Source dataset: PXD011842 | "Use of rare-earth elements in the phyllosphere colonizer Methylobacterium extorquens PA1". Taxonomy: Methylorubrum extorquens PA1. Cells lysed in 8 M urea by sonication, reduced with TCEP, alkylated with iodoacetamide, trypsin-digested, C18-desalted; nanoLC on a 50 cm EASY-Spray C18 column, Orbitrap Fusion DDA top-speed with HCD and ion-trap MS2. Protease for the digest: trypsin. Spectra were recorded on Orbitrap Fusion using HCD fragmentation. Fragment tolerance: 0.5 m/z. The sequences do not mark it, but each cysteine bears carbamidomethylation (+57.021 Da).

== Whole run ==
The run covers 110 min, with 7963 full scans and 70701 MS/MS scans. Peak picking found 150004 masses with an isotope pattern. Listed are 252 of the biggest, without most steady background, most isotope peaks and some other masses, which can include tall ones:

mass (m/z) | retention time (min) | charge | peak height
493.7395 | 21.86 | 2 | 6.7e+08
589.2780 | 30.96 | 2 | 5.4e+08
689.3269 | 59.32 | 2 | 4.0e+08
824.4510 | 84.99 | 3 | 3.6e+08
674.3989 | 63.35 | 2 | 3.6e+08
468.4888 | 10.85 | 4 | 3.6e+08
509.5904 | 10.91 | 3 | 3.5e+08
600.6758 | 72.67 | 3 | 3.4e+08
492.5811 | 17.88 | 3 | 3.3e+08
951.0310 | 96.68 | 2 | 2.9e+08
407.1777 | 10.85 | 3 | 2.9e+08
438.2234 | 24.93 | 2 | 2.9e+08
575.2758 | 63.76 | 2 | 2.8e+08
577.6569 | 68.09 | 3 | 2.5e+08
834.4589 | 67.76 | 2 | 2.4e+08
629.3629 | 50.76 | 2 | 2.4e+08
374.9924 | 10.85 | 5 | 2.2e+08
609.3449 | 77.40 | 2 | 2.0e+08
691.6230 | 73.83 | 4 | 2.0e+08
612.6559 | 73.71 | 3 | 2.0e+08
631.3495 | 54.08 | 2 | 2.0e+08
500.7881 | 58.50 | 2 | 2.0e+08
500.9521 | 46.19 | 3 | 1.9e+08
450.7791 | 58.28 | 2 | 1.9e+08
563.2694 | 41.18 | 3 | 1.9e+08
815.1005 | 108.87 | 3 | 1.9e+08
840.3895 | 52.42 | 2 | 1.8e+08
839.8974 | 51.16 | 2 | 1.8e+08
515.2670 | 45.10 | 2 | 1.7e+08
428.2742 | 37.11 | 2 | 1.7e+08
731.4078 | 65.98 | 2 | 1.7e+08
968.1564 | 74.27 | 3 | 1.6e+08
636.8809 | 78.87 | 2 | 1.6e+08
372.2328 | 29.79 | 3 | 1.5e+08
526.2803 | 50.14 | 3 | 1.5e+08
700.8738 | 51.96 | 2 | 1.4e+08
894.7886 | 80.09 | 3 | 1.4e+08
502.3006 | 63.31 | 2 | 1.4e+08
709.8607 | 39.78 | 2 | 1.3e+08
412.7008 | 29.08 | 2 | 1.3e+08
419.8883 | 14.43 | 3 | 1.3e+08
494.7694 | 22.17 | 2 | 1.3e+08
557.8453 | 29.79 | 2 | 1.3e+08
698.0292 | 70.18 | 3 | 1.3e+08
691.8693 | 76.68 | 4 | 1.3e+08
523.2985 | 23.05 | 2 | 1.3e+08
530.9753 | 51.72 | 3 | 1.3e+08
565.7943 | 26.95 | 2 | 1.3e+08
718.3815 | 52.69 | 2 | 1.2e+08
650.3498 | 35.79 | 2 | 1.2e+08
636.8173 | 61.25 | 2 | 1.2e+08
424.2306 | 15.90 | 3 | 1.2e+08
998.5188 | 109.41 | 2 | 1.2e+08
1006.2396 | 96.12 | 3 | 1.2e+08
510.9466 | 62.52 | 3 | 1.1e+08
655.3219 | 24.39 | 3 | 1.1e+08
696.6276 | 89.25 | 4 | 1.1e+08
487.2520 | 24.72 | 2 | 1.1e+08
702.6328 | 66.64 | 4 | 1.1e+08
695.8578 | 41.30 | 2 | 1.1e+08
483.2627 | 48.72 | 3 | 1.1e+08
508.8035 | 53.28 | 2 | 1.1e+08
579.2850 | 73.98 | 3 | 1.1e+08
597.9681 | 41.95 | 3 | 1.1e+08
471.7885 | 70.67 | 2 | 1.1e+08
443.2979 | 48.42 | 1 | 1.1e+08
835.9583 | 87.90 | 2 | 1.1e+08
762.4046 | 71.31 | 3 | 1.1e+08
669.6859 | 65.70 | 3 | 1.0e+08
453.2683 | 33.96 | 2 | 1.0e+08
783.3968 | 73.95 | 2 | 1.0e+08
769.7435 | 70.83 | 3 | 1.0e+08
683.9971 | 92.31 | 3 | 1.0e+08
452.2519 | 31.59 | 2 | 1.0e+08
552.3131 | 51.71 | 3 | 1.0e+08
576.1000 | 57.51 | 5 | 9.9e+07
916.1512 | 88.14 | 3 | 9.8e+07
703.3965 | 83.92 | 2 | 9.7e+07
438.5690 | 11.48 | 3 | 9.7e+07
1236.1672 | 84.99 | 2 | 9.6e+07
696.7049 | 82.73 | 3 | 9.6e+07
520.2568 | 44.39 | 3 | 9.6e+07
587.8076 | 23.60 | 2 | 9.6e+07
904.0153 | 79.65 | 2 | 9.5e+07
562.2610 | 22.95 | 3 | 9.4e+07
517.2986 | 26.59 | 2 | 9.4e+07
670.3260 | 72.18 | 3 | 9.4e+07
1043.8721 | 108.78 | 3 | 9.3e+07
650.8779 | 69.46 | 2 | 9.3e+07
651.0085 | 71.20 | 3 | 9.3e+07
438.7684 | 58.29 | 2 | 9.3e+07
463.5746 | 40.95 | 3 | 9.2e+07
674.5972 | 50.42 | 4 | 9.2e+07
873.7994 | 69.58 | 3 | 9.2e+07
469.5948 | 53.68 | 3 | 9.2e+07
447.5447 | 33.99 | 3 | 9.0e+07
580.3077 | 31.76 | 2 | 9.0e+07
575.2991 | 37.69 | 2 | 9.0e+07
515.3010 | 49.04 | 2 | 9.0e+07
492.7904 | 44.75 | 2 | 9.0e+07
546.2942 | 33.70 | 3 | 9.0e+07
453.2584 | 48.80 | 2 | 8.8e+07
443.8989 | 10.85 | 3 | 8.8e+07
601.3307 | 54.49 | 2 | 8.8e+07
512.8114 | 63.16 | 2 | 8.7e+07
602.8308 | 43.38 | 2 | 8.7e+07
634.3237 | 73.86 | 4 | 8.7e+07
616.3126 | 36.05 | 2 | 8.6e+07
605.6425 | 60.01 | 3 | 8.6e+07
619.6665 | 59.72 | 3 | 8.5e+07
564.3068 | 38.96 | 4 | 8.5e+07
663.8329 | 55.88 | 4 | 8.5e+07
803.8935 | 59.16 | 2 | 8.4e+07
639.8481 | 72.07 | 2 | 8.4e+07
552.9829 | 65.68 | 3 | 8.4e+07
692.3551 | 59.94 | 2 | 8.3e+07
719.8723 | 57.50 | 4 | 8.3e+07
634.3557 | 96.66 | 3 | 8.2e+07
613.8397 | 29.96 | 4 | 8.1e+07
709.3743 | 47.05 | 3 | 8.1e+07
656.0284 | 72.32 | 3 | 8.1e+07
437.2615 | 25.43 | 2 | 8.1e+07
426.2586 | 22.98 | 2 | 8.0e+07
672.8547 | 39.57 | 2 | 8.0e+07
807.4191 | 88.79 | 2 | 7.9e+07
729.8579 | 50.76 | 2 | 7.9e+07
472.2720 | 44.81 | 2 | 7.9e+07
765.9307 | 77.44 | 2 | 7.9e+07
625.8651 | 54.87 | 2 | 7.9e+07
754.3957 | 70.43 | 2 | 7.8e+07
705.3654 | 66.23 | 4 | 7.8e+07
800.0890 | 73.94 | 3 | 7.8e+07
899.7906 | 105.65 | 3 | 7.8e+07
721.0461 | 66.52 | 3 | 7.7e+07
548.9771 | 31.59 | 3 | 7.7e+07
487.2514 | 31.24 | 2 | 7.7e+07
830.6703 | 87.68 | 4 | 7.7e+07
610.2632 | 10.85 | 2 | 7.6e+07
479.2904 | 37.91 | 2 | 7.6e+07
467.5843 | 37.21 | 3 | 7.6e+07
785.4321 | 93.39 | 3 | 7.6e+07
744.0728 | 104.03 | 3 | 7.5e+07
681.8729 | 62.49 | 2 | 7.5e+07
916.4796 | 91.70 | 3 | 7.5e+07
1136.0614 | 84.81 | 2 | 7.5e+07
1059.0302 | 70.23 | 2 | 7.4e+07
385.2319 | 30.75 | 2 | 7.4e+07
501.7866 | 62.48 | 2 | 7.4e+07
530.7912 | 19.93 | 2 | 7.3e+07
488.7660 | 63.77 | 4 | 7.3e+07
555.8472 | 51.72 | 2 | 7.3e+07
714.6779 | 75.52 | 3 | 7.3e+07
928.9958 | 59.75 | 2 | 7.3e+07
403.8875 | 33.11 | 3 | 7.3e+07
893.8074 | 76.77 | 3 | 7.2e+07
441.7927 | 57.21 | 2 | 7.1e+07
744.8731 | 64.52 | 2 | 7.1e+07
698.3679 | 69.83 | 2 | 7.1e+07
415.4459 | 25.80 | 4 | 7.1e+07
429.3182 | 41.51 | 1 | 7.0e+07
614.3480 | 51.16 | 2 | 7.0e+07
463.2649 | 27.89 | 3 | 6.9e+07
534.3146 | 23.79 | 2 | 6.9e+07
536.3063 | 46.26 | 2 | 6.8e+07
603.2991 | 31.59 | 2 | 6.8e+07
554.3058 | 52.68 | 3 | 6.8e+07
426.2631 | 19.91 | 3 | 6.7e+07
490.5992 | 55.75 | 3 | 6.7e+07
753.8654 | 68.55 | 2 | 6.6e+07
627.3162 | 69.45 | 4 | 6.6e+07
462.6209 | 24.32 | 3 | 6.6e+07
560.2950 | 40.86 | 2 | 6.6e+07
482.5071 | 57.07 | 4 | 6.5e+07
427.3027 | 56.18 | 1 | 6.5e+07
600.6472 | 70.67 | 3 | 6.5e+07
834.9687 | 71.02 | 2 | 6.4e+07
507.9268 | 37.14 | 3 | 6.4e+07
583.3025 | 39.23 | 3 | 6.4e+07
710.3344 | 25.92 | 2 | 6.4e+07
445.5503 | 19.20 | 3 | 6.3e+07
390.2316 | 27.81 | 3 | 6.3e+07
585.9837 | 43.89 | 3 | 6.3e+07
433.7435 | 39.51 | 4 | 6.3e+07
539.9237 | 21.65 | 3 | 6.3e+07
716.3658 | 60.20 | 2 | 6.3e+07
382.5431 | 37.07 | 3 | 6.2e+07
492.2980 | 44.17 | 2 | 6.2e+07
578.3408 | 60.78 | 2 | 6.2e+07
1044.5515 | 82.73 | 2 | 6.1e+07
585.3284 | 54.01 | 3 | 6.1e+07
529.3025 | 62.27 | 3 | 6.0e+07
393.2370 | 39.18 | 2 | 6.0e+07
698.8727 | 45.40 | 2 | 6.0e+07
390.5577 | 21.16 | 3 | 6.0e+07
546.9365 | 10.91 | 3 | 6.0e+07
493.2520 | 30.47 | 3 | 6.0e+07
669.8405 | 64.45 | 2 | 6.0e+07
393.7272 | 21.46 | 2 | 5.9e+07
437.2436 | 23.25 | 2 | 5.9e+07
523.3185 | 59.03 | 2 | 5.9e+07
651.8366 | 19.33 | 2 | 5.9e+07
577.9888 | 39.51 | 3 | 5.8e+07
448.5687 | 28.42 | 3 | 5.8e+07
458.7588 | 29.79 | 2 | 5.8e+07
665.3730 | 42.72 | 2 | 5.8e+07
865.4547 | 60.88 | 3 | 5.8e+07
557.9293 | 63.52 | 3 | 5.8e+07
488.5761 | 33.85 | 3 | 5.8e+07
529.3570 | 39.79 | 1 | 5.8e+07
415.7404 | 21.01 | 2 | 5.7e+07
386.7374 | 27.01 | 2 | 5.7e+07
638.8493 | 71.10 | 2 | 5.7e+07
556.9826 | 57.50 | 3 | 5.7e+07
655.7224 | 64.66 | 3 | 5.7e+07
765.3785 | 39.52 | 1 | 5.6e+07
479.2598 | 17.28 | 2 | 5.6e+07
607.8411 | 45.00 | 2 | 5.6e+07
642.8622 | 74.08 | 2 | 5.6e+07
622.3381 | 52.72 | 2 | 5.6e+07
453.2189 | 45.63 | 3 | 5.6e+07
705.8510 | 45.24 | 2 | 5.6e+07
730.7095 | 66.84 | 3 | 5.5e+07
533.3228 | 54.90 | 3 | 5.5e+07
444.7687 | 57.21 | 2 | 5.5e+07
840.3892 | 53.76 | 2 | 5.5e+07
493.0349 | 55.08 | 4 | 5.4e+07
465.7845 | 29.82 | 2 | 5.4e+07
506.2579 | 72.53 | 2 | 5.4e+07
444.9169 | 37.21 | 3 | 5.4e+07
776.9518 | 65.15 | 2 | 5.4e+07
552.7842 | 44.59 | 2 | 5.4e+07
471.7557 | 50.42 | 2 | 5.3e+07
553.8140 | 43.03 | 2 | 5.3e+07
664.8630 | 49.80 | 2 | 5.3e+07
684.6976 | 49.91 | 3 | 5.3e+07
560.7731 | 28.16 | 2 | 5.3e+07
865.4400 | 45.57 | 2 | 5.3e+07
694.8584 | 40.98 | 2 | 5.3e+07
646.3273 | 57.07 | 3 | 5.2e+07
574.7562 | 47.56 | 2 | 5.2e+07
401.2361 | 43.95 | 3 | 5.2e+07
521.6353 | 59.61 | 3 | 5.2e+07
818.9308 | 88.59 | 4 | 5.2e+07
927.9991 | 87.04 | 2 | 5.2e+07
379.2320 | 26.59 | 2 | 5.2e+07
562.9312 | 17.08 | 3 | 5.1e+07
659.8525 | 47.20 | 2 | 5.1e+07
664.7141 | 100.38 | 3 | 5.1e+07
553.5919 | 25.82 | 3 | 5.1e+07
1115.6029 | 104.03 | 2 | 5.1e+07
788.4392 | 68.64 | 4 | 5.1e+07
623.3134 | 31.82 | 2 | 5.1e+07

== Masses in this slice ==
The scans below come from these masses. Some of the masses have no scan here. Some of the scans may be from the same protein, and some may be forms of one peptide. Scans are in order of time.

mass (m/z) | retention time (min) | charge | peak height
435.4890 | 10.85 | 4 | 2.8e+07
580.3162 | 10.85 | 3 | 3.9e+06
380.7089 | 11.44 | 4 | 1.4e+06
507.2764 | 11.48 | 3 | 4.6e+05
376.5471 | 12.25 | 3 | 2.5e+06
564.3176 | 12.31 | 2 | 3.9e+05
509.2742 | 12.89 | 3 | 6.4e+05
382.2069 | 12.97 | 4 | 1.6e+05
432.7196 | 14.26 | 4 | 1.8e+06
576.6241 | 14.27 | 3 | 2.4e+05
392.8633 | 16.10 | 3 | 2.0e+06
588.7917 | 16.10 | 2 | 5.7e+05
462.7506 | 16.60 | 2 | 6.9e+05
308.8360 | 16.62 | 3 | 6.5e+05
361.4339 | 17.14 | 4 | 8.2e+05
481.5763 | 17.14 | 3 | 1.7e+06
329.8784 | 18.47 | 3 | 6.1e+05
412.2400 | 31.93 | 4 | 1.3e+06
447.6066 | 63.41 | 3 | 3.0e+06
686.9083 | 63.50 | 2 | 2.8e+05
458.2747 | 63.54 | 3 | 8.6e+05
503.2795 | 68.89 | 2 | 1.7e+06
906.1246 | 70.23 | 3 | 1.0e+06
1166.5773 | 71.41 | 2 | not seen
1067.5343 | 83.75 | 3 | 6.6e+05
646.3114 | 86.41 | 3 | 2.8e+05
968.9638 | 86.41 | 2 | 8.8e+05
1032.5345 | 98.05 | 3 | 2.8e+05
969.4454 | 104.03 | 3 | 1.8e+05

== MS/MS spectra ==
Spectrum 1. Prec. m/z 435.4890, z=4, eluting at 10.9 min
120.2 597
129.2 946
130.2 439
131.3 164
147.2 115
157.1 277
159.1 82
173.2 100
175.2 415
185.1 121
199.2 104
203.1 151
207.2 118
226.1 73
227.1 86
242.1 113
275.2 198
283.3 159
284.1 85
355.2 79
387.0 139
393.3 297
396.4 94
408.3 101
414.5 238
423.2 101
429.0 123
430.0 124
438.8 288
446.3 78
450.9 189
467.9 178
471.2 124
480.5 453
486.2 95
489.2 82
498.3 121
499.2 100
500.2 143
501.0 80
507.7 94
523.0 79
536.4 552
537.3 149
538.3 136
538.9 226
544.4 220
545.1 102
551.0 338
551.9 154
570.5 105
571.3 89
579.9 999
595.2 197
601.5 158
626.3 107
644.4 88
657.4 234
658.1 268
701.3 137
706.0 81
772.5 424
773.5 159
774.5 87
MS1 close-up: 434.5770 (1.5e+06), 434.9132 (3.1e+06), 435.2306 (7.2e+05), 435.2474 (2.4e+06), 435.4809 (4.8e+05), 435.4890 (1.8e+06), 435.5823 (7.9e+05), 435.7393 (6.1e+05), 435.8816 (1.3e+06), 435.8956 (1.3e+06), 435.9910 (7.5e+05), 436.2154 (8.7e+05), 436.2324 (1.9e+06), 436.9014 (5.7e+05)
Identified fragments: 175.2: y1 +R; 480.5: y8^2; 544.4: y9^2 +K; 657.4: y11^2 +PE; 242.1: b2 +LQ; 408.3: b4-H2O
Peptide matches:
1) LQPSPEKPAPEPHRR (confidence 99%)

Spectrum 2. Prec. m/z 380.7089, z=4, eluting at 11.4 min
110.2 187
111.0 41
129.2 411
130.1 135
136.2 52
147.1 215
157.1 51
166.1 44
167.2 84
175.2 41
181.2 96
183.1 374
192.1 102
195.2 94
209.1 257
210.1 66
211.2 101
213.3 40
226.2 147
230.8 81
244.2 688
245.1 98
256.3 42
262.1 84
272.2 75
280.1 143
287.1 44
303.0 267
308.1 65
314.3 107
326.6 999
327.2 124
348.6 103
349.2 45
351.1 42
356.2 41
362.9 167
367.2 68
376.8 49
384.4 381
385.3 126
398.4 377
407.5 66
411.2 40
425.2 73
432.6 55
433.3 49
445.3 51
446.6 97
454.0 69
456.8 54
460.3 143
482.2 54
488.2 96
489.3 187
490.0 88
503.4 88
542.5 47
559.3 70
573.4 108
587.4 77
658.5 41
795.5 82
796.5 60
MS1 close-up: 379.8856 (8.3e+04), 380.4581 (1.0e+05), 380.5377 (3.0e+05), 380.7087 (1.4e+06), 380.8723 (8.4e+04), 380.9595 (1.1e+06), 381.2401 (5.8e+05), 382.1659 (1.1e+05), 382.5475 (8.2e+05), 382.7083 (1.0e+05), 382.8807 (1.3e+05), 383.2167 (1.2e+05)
Identified fragments: 147.1: y1 +K; 244.2: y2 +P; 209.1: b2 +AH; 280.1: b3 +A; 351.1: b4 +A; 488.2: b5 +H; 658.5: b7 +IG; 795.5: b8 +H; 398.4: b8^2; 446.6: b9^2 +P; 503.4: b10^2 +I; 129.2: y1-H2O; 226.2: y2-H2O; 262.1: b3-H2O; 181.2: a2; 460.3: y9^2 or a5; 110.2: imm H
Peptide matches:
1) AHAAHIGHPIVGDPK (confidence 99%)

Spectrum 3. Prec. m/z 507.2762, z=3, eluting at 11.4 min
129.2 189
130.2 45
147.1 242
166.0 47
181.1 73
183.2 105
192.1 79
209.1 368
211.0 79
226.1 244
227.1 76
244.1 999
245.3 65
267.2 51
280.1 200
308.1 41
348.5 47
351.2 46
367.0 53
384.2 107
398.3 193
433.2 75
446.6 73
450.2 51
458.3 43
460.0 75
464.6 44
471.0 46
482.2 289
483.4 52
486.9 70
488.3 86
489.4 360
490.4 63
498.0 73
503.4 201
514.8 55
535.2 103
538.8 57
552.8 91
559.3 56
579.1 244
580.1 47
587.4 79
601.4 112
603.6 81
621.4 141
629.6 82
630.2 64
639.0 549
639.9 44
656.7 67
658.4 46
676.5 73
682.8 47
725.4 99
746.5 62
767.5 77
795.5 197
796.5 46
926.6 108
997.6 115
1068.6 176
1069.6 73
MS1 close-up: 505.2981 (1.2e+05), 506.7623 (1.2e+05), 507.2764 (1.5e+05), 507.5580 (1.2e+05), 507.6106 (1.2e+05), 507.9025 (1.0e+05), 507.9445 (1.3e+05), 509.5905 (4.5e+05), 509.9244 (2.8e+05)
The same neutral mass as scan 2, in a different charge state and at about the same time. Recurring here: scan 2's b5, b7, b8, b8^2, b9^2, b10^2, y1 and y2.
Identified fragments: 147.1: y1 +K; 244.1: y2 +P; 725.4: y7; 209.1: b2 +AH; 280.1: b3 +A; 351.2: b4 +A; 488.3: b5 +H; 601.4: b6 +I; 658.4: b7 +G; 795.5: b8 +H; 398.3: b8^2; 446.6: b9^2 +P; 503.4: b10^2 +I; 552.8: b11^2 +V; 639.0: b13^2 +GD; 129.2: y1-H2O; 226.1: y2-H2O; 181.1: a2; 796.5: b8 isotope
Peptide matches:
1) AHAAHIGHPIVGDPK (confidence 99%)

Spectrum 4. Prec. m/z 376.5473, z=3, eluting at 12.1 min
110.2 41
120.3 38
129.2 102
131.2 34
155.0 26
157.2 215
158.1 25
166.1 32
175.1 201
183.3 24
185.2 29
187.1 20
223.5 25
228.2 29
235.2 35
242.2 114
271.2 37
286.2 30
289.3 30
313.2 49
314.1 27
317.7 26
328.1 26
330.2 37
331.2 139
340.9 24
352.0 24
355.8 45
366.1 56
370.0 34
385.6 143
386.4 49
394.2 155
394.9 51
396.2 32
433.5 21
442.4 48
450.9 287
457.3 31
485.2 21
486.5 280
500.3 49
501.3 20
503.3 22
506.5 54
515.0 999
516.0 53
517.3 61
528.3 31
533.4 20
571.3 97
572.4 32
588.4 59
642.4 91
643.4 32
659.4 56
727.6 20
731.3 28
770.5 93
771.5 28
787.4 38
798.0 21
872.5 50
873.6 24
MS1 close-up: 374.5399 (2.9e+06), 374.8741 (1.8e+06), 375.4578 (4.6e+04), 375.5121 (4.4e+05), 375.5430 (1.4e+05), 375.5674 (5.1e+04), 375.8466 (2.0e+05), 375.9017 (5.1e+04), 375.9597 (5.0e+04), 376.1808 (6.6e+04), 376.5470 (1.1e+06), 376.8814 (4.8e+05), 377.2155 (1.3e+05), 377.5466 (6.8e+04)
Identified fragments: 175.1: y1 +R; 331.2: y2 +R; 517.3: y4 +GE; 588.4: y5 +A; 659.4: y6 +A; 330.2: y6^2; 787.4: y7 +Q; 394.2: y7^2; 450.9: y8^2 +I; 486.5: y9^2 +A; 515.0: y10^2 +G; 228.2: b3 +VGA; 235.2: b5^2 +IQ; 500.3: y4-NH3; 571.3: y5-NH3; 642.4: y6-NH3; 770.5: y7-NH3; 129.2: a2; 157.2: b2 or y1-H2O; 501.3: y4-NH3 isotope; 572.4: y5-NH3 isotope; 643.4: y6-NH3 isotope; 771.5: y7-NH3 isotope
Peptide matches:
1) VGAIQAAGERR (confidence 99%)

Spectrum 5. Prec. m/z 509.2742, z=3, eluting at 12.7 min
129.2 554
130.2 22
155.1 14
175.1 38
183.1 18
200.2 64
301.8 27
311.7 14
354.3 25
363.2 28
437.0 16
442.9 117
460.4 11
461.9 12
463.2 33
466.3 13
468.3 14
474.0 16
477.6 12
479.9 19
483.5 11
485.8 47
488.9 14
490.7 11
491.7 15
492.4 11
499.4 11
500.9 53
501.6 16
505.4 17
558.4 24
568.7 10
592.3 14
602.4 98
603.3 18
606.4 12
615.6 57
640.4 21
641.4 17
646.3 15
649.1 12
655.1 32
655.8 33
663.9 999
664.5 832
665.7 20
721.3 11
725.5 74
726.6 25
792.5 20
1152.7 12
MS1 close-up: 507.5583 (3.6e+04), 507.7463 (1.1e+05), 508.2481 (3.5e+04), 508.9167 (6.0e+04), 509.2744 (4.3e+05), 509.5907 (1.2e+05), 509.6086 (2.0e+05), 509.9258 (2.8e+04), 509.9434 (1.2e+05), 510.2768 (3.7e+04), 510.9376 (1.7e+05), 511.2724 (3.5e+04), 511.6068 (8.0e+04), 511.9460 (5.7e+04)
Identified fragments: 175.1: y1 +R; 602.4: y6; 301.8: y6^2; 500.9: y9^2 +RLE; 558.4: y10^2 +D; 615.6: y11^2 +N; 663.9: y12^2 +P; 442.9: y12^3; 485.8: y13^3 +K; 200.2: b2 +AK; 463.2: b8^2; 655.1: y12-H2O^2; 603.3: y6 isotope
Peptide matches:
1) AKPNDRLEPGSSVR (confidence 99%)

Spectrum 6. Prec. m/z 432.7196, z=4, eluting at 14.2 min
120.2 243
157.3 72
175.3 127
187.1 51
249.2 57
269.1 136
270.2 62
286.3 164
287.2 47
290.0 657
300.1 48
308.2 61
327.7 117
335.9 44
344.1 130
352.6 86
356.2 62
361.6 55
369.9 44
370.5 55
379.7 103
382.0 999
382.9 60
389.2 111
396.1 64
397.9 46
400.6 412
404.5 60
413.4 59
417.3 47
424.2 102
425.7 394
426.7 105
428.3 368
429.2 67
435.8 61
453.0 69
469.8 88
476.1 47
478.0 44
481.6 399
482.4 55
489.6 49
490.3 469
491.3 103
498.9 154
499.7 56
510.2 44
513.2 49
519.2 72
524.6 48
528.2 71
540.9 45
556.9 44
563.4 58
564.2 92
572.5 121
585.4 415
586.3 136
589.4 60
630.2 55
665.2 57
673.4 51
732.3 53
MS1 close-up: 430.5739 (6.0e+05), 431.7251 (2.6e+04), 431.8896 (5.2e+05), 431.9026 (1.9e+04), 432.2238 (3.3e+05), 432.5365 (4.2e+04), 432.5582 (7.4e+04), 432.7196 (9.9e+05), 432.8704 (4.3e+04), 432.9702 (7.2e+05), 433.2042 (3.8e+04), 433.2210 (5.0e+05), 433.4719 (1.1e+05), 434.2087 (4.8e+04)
Identified fragments: 175.3: y1 +R; 290.0: y7^3; 498.9: y8^2 +E; 572.5: y9^2 +F; 382.0: y9^3; 286.3: b2 +ER; 585.4: b5 +PSD; 732.3: b6 +F; 428.3: prec-H2O^4; 120.2: imm F
Peptide matches:
1) ERPSDFEGRPPRER (confidence 99%)

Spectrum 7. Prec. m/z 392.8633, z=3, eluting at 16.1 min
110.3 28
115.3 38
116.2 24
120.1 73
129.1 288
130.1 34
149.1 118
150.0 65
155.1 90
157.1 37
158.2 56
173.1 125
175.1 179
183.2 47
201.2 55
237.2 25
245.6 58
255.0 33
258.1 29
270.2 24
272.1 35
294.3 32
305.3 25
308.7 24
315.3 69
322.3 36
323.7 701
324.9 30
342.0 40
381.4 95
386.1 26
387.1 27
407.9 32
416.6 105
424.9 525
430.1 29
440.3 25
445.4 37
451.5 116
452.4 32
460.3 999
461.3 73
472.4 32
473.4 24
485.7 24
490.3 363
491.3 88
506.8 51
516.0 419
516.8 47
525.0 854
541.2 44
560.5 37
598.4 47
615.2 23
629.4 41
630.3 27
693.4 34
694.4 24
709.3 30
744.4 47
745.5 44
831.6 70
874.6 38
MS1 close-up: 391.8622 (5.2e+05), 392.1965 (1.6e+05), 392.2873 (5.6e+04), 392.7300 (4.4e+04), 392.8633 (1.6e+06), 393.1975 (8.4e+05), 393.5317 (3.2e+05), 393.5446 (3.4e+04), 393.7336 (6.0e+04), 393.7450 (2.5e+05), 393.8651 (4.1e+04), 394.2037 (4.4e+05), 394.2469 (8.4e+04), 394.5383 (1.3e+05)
Identified fragments: 175.1: y1 +R; 322.3: y2 +F; 490.3: y4 +PA; 323.7: y5^2 +R; 381.4: y6^2 +D; 424.9: y7^2 +S; 460.3: y8^2 +A; 525.0: y9^2 +E; 560.5: y10^2 +A; 129.1: b2 +GA; 258.1: b3 +E; 451.5: y8-H2O^2; 516.0: y9-H2O^2; 120.1: imm F; 491.3: y4 isotope
Peptide matches:
1) GAEASDRPAFR (confidence 99%)

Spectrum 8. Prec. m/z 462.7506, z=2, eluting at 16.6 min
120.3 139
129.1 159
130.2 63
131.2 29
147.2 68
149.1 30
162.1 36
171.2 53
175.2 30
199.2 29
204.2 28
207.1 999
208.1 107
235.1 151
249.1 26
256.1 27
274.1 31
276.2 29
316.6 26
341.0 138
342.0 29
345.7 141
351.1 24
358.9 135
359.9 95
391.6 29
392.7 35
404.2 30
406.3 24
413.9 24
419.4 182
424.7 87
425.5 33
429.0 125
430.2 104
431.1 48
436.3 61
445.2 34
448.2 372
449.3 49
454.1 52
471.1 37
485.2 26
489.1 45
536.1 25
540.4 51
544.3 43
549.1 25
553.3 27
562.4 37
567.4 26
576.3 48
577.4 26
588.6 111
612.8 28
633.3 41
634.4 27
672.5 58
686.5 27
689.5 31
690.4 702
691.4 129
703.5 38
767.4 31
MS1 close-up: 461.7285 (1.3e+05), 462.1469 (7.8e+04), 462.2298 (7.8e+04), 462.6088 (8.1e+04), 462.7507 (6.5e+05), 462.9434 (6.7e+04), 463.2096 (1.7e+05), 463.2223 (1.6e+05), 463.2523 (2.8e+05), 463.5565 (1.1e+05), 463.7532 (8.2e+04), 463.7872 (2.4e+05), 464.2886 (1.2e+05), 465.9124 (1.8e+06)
Identified fragments: 147.2: y1 +K; 351.1: y3 +GF; 448.2: y4 +P; 576.3: y5 +K; 633.3: y6 +G; 690.4: y7 +G; 345.7: y7^2; 419.4: y8^2 +F; 235.1: b2 +SF; 129.1: y1-H2O; 276.2: y2-H2O; 274.1: b3-H2O; 207.1: a2; 120.3: imm F; 691.4: y7 isotope
Peptide matches:
1) SFGGKPGFK (confidence 99%)

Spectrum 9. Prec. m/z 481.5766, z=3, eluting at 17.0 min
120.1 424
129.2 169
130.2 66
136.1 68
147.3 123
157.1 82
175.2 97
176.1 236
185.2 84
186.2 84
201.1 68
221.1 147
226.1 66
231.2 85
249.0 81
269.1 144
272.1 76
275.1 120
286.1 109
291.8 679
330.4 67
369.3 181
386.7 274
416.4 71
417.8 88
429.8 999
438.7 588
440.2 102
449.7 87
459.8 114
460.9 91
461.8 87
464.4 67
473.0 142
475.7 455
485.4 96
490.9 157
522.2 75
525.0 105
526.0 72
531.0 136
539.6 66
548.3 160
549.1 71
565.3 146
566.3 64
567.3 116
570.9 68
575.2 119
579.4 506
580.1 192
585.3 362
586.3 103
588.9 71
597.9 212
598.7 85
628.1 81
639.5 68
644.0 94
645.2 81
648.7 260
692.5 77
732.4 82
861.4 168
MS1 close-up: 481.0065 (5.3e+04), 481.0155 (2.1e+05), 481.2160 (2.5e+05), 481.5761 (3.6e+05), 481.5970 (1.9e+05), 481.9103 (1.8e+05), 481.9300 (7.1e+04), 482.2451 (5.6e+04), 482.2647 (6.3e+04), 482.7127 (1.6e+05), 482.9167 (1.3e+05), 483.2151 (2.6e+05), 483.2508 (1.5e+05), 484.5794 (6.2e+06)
Against scan 6, this peptide measures about 285.14 Da lighter. Recurring here: that scan's b2, b5, b6 and y1. Moved by the same mass, divided by the ion's charge: that scan's y9^2 to 429.8 (y7^2 here).
Identified fragments: 175.2: y1 +R; 272.1: y2 +P; 369.3: y3 +P; 185.2: y3^2; 291.8: y5^2 +GR; 429.8: y7^2 +FE; 531.0: y9^2 +SD; 579.4: y10^2 +P; 438.7: y11^3 +R; 286.1: b2 +ER; 585.3: b5 +PSD; 732.4: b6 +F; 861.4: b7 +E; 459.8: b8^2 +G; 157.1: y1-H2O; 565.3: y5-NH3; 269.1: b2-NH3; 567.3: b5-H2O; 475.7: prec-H2O^3; 120.1: imm F; 566.3: y5-NH3 isotope
Peptide matches:
1) ERPSDFEGRPPR (confidence 99%)

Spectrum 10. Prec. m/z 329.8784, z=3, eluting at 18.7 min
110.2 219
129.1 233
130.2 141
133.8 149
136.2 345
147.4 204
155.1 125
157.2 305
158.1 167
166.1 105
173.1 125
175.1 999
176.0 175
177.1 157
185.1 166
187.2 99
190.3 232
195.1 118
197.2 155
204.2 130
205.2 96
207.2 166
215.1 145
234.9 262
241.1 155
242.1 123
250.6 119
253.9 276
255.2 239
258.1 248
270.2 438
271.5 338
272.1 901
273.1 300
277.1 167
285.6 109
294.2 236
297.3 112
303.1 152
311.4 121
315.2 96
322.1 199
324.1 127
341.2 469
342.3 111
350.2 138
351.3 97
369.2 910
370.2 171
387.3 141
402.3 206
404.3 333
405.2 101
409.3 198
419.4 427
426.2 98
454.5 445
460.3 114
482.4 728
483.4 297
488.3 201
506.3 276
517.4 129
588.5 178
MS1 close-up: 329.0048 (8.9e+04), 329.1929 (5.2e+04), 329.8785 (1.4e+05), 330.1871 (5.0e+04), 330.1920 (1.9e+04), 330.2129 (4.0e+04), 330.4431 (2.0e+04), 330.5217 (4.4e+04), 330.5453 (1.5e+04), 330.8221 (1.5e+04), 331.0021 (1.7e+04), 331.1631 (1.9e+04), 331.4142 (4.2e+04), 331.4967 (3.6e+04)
Identified fragments: 175.1: y1 +R; 272.1: y2 +P; 409.3: y3 +H; 506.3: y4 +P; 253.9: y4^2; 270.2: b2 +RI; 369.2: b3 +V; 482.4: b4 +I; 157.2: y1-H2O; 129.1: a1; 341.2: a3; 370.2: b3 isotope; 483.4: b4 isotope
Peptide matches:
1) RIVIPHPR (confidence 99%)

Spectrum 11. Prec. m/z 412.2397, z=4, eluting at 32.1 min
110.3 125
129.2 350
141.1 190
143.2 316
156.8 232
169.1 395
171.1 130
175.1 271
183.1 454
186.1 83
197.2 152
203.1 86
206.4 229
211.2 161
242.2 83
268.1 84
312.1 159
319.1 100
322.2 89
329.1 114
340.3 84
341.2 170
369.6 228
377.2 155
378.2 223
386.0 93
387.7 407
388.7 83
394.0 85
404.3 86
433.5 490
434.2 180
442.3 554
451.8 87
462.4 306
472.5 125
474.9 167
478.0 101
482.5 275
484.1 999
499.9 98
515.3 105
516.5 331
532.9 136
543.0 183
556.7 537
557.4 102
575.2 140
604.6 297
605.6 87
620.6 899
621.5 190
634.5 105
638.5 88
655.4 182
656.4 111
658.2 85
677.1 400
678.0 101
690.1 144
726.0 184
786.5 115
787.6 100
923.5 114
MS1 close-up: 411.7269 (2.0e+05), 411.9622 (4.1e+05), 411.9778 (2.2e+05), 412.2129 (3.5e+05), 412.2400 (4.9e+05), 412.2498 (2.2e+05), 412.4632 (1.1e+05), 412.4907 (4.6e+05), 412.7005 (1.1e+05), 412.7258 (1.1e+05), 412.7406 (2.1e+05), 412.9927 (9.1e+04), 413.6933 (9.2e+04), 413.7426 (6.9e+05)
Identified fragments: 175.1: y1 +R; 557.4: y4 +ERP; 658.2: y5 +T; 442.3: y7^2 +QP; 499.9: y8^2 +D; 556.7: y9^2 +L; 620.6: y10^2 +K; 677.1: y11^2 +L; 451.8: y11^3; 484.1: y12^3 +P; 516.5: y13^3 +P; 197.2: b2 +VP; 169.1: a2
Peptide matches:
1) VPPLKLDQPTERPR (confidence 99%)

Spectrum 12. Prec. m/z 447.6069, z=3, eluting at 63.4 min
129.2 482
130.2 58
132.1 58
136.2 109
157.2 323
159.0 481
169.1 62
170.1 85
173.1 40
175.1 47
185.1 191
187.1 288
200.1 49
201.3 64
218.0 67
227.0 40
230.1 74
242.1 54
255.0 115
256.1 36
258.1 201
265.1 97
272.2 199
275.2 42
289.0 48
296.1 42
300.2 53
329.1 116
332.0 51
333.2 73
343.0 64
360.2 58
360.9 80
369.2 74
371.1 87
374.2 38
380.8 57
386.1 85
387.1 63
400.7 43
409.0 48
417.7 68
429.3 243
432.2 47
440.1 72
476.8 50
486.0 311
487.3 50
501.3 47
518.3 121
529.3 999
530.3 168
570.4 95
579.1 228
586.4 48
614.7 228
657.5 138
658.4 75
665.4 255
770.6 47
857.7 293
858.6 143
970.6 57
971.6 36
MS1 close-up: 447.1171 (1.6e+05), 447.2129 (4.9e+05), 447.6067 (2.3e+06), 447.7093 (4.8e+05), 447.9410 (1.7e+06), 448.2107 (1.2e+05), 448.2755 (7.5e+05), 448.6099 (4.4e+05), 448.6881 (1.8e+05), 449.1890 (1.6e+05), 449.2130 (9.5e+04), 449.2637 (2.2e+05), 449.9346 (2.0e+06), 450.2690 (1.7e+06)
Identified fragments: 175.1: y1 +R; 333.2: y3 +TG; 432.2: y4 +V; 529.3: y5 +P; 265.1: y5^2; 657.5: y6 +K; 329.1: y6^2; 770.6: y7 +L; 386.1: y7^2; 857.7: y8 +S; 429.3: y8^2; 970.6: y9 +L; 486.0: y9^2; 579.1: y10^2 +W; 614.7: y11^2 +A; 185.1: b2 +LA; 371.1: b3 +W; 157.2: a2 or y1-H2O; 159.0: imm W; 530.3: y5 isotope; 658.4: y6 isotope; 858.6: y8 isotope; 971.6: y9 isotope
Peptide matches:
1) LAWLSLKPVTGR (confidence 99%)

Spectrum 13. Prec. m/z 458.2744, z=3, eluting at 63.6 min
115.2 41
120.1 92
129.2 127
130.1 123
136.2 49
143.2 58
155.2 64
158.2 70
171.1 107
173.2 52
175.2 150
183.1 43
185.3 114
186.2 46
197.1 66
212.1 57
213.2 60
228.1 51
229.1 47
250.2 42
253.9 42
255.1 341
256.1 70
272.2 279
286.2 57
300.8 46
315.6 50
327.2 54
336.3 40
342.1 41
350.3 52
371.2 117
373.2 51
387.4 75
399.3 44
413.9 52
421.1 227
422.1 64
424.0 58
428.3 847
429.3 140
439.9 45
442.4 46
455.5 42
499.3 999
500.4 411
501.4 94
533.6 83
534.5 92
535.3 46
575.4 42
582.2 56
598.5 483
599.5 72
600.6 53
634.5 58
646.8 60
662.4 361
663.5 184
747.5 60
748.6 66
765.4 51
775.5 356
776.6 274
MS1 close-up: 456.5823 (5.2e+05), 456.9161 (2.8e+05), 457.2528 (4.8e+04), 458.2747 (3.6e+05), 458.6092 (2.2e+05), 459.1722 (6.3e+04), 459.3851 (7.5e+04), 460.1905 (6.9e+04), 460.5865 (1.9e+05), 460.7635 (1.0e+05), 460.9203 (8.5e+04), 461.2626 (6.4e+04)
Identified fragments: 175.2: y1 +R; 272.2: y2 +P; 371.2: y3 +V; 428.3: y4 +G; 499.3: y5 +A; 598.5: y6 +V; 662.4: b5; 775.5: b6 +L; 158.2: y1-NH3; 136.2: imm Y; 429.3: y4 isotope; 500.4: y5 isotope; 599.5: y6 isotope; 663.5: b5 isotope
Peptide matches:
1) KIYWALVAGVPR (confidence 99%)

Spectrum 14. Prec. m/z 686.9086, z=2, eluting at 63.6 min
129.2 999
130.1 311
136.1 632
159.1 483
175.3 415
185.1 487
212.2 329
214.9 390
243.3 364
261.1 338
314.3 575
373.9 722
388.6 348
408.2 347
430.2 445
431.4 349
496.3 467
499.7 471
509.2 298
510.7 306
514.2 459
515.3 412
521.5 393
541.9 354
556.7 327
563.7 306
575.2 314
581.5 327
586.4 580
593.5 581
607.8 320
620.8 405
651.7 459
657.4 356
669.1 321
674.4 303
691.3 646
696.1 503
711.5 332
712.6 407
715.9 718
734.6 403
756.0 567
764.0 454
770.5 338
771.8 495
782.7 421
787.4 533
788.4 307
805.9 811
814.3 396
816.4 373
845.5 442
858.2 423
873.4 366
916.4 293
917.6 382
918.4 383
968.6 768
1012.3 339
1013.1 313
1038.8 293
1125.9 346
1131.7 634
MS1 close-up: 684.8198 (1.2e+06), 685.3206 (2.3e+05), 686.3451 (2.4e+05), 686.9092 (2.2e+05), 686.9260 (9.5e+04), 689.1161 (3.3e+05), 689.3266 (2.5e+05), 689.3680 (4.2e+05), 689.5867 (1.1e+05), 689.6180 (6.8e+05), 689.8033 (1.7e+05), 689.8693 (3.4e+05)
Identified fragments: 175.3: y1 +R; 711.5: y7; 782.7: y8 +A; 968.6: y9 +W; 1131.7: y10 +Y; 136.1: imm Y; 159.1: imm W
Peptide matches:
1) KIYWALVAGVPR (confidence 90%)

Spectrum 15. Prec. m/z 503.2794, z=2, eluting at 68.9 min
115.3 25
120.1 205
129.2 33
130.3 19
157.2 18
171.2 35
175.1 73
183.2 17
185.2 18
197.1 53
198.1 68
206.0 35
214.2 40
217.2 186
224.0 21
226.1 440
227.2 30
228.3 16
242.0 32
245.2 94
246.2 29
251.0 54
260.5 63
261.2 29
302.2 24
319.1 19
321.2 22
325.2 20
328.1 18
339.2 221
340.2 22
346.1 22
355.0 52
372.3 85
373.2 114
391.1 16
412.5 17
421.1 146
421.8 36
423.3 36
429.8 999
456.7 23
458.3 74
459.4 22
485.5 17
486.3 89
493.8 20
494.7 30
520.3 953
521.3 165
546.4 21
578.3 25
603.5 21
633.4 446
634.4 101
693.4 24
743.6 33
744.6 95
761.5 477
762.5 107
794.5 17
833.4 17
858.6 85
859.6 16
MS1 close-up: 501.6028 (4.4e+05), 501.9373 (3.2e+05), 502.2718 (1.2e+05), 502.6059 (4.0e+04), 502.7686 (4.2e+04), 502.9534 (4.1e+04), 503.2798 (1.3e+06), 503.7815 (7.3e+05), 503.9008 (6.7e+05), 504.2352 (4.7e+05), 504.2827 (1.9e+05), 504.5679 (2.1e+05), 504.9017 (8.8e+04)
Identified fragments: 175.1: y1 +R; 423.3: y3 +FT; 520.3: y4 +P; 633.4: y5 +L; 761.5: y6 +Q; 858.6: y7 +P; 429.8: y7^2; 245.2: b2 +FP; 373.2: b3 +Q; 486.3: b4 +L; 157.2: y1-H2O; 743.6: y6-H2O; 372.3: y6-H2O^2; 217.2: a2; 458.3: a4; 521.3: y4 isotope; 634.4: y5 isotope; 762.5: y6 isotope; 859.6: y7 isotope
Peptide matches:
1) FPQLPFTR (confidence 99%)

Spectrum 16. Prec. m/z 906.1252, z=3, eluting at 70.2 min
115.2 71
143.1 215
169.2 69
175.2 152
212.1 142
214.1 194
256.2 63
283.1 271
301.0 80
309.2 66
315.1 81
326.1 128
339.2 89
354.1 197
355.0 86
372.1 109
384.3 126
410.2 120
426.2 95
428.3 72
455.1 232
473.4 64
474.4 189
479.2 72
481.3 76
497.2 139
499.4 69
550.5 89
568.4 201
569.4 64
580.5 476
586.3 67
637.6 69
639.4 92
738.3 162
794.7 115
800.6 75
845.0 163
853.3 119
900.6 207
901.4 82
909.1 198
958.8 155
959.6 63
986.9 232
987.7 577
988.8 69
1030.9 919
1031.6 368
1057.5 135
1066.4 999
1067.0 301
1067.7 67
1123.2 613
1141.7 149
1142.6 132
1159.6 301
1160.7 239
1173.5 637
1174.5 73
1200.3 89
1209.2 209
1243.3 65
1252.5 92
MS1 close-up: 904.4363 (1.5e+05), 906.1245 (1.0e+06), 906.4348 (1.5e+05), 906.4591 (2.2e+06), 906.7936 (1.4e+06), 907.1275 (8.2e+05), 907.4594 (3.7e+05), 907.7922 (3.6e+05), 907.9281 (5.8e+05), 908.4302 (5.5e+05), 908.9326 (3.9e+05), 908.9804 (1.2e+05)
Identified fragments: 175.2: y1 +R; 474.4: y8^2; 1159.6: y10 +PD; 580.5: y10^2; 738.3: y13^2 +TVD; 794.7: y14^2 +L; 845.0: y15^2 +T; 909.1: y16^2 +Q; 958.8: y17^2 +V; 986.9: y18^2 +G; 1030.9: y19^2 +S; 1066.4: y20^2 +A; 1173.5: y22^2 +TL; 1252.5: y24^2 +SA; 143.1: b2 +AA; 214.1: b3 +A; 301.0: b4 +S; 372.1: b5 +A; 473.4: b6 +T; 586.3: b7 +L; 1243.3: y24-H2O^2; 283.1: b4-H2O; 354.1: b5-H2O; 455.1: b6-H2O; 568.4: b7-H2O; 115.2: a2; 639.4: b8-H2O or y17^3; 569.4: b7-H2O isotope; 1160.7: y10 isotope
Peptide matches:
1) AAASATLASGVQTLTVDPDEAGMRIDR (confidence 99%)

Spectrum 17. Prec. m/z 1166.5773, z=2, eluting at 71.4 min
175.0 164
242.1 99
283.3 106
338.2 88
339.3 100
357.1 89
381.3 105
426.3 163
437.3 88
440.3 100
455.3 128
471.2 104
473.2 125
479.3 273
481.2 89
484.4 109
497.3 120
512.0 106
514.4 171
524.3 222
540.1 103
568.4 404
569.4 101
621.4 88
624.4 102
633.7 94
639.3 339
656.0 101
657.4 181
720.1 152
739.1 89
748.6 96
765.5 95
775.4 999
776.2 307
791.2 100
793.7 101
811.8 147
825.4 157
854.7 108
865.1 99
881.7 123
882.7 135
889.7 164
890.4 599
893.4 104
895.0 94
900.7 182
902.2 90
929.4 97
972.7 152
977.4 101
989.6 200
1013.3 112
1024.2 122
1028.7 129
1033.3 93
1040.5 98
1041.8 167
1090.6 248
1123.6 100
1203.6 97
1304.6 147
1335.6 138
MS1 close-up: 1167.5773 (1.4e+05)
Against scan 16, this peptide measures about 384.21 Da lighter. Shared peaks include that scan's b6 and y1. Moved by the same mass: scan 16's y10 to 775.4 (y7 here).
Identified fragments: 175.0: y1 +R; 775.4: y7; 890.4: y8 +D; 989.6: y9 +V; 1090.6: y10 +T; 1203.6: y11 +L; 1304.6: y12 +T; 473.2: b6; 657.4: b8 +LA; 900.7: b11 +SGV; 1028.7: b12 +Q; 283.3: b4-H2O; 455.3: b6-H2O; 568.4: b7-H2O; 639.3: b8-H2O; 882.7: b11-H2O; 569.4: b7-H2O isotope; 776.2: y7 isotope
Peptide matches:
1) AAASATLASGVQTLTVDPDEAGMR (confidence 90%)

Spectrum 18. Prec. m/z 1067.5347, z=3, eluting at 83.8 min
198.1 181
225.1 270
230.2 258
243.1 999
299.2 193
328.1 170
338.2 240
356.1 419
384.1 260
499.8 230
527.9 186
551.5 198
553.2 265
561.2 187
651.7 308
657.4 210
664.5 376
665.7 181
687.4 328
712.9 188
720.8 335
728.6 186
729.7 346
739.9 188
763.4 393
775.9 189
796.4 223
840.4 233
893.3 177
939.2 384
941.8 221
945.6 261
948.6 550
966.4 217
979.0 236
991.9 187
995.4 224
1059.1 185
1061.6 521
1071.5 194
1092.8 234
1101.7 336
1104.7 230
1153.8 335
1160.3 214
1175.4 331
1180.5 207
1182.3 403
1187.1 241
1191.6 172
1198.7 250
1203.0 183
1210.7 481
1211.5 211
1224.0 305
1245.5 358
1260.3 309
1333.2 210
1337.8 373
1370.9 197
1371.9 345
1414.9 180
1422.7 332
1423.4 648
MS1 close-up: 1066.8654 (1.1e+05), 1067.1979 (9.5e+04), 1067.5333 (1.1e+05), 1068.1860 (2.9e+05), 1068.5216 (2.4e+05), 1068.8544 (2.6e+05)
Identified fragments: no assignments
Peptide matches: unassigned

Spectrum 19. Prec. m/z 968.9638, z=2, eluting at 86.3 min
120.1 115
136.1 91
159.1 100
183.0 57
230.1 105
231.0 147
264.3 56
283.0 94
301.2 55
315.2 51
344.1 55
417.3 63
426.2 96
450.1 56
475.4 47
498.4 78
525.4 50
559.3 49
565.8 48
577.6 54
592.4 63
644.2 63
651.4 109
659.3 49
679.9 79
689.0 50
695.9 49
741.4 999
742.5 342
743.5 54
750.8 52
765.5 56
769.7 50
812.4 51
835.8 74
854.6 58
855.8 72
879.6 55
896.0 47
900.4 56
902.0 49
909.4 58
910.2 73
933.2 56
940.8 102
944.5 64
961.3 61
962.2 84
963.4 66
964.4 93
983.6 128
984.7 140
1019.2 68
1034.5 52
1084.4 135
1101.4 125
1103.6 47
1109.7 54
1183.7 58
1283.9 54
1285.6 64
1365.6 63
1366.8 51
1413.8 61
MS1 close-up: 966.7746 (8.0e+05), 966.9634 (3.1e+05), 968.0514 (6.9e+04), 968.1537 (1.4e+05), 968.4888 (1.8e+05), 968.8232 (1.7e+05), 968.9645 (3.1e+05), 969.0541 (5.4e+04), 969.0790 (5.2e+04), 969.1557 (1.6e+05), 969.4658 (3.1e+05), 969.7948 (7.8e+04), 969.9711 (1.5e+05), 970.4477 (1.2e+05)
Identified fragments: 417.3: y3 +QNR; 644.2: y6 +GGI; 741.4: y7 +P; 854.6: y8 +L; 983.6: y9 +E; 426.2: b3 +YFD; 525.4: b4 +V; 283.0: a2; 120.1: imm F; 159.1: imm W; 742.5: y7 isotope
Peptide matches:
1) YFDVENWELPGGIQNR (confidence 99%)

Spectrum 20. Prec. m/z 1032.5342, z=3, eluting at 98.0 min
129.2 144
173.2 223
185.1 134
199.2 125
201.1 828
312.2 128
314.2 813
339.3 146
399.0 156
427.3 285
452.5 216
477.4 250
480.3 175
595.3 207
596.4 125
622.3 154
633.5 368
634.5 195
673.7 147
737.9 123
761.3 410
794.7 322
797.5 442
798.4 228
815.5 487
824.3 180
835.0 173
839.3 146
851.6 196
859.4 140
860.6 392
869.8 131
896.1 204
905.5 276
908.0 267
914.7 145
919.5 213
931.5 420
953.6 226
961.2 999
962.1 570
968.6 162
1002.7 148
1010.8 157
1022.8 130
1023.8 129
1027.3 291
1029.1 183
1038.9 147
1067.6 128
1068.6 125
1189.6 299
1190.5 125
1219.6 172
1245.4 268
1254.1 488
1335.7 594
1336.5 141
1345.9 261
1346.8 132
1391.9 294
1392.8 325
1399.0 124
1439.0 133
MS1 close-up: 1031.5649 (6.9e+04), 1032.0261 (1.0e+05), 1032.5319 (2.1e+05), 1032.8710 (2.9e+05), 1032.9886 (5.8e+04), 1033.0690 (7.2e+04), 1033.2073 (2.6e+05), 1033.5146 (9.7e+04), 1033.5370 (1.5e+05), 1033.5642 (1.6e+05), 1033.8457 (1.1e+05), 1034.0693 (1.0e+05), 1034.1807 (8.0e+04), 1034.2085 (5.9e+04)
Identified fragments: 633.5: y7; 761.3: y8 +Q; 860.6: y9 +V; 931.5: y10 +A; 1345.9: y14; 673.7: y14^2; 794.7: y16^2 +NK; 1038.9: y20^2; 1189.6: y23^2 +DAD; 1254.1: y24^2 +E; 1391.9: y26^2 +LY; 201.1: b2 +SL; 314.2: b3 +I; 427.3: b4 +L; 905.5: b8; 173.2: a2; 634.5: y7 isotope; 1346.8: y14 isotope
Peptide matches:
1) SLILYEDADMMILNKPFGLAVQGGSGTVR (confidence 90%)

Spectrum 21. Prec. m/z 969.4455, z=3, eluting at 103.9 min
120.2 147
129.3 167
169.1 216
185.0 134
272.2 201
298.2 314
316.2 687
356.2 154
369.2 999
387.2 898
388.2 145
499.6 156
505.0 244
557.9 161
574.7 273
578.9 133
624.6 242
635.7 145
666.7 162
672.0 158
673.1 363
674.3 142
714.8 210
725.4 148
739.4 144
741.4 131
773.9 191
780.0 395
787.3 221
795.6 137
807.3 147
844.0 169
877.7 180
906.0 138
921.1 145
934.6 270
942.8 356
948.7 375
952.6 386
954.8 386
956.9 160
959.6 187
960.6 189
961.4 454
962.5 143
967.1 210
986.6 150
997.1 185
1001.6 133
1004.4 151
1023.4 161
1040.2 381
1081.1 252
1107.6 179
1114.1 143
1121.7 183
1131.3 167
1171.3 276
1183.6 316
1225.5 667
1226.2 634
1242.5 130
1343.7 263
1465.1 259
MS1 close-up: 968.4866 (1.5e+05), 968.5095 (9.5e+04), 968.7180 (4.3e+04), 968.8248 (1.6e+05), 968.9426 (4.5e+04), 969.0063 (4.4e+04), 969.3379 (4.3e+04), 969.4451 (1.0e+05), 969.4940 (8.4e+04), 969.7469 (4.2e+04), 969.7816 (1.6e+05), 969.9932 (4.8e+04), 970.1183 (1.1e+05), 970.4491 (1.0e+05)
Identified fragments: no assignments
Peptide matches: none found

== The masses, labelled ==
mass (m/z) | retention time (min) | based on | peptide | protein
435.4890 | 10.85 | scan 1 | LQPSPEKPAPEPHRR | Pseudouridine synthase (A0AAX3WC06)
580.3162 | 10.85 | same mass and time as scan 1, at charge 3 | LQPSPEKPAPEPHRR | Pseudouridine synthase (A0AAX3WC06)
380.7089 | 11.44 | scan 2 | AHAAHIGHPIVGDPK | Ribosomal large subunit pseudouridine synthase D (A0A2N9AH22)
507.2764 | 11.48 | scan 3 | AHAAHIGHPIVGDPK | Ribosomal large subunit pseudouridine synthase D (A0A2N9AH22)
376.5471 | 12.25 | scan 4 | VGAIQAAGERR | Pseudouridine synthase (A0AAX3WC06)
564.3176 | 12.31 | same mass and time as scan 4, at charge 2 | VGAIQAAGERR | Pseudouridine synthase (A0AAX3WC06)
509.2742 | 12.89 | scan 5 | AKPNDRLEPGSSVR | Ribosomal large subunit pseudouridine synthase D (A0A2N9AH22)
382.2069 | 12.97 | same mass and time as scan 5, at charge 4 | AKPNDRLEPGSSVR | Ribosomal large subunit pseudouridine synthase D (A0A2N9AH22)
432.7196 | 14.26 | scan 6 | ERPSDFEGRPPRER | Pseudouridine synthase (A0AAX3WC06)
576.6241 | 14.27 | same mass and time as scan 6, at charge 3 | ERPSDFEGRPPRER | Pseudouridine synthase (A0AAX3WC06)
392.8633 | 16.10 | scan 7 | GAEASDRPAFR | Pseudouridine synthase (A0AAX3WC06)
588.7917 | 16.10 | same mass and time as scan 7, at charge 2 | GAEASDRPAFR | Pseudouridine synthase (A0AAX3WC06)
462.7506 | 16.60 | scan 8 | SFGGKPGFK | Pseudouridine synthase (A0AAX3WC06)
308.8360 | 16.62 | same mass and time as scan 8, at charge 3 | SFGGKPGFK | Pseudouridine synthase (A0AAX3WC06)
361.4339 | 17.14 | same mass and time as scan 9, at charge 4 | ERPSDFEGRPPR | Pseudouridine synthase (A0AAX3WC06)
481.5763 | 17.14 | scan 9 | ERPSDFEGRPPR | Pseudouridine synthase (A0AAX3WC06)
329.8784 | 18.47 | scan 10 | RIVIPHPR | Ribosomal large subunit pseudouridine synthase D (A0A2N9AH22)
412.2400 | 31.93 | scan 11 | VPPLKLDQPTERPR | Ribosomal large subunit pseudouridine synthase D (A0A2N9AH22)
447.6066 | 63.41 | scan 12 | LAWLSLKPVTGR | Ribosomal large subunit pseudouridine synthase D (A0A2N9AH22)
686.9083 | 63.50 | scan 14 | KIYWALVAGVPR | Ribosomal large subunit pseudouridine synthase D (A0A2N9AH22)
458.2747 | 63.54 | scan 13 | KIYWALVAGVPR | Ribosomal large subunit pseudouridine synthase D (A0A2N9AH22)
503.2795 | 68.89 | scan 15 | FPQLPFTR | Ribosomal large subunit pseudouridine synthase D (A0A2N9AH22)
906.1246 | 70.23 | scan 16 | AAASATLASGVQTLTVDPDEAGMRIDR | Ribosomal large subunit pseudouridine synthase D (A0A2N9AH22)
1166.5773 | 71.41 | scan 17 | AAASATLASGVQTLTVDPDEAGMR | Ribosomal large subunit pseudouridine synthase D (A0A2N9AH22)
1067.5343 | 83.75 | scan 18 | unassigned | -
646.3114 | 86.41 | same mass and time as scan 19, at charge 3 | YFDVENWELPGGIQNR | Ribosomal large subunit pseudouridine synthase D (A0A2N9AH22)
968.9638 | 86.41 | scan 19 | YFDVENWELPGGIQNR | Ribosomal large subunit pseudouridine synthase D (A0A2N9AH22)
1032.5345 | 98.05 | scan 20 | SLILYEDADMMILNKPFGLAVQGGSGTVR | Ribosomal large subunit pseudouridine synthase D (A0A2N9AH22)
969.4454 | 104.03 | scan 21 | unassigned | -

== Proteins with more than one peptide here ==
- Scans 1, 4, 6, 7, 8 and 9: 6 peptides of Pseudouridine synthase (KEC54_21785, A0AAX3WC06, Methylorubrum extorquens). These scans cover residues 379-389, 395-409, 500-513, 569-579 and 593-601 of its 674 residues.
- Scans 2, 3, 5, 10, 11, 12, 13, 14, 15, 16, 17, 19 and 20: 11 peptides of Ribosomal large subunit pseudouridine synthase D (TK0001_0061, A0A2N9AH22, Methylorubrum extorquens). These scans cover residues 130-156, 162-169, 186-213, 227-255, 309-320, 369-380, 386-416 and 423-430 of its 468 residues.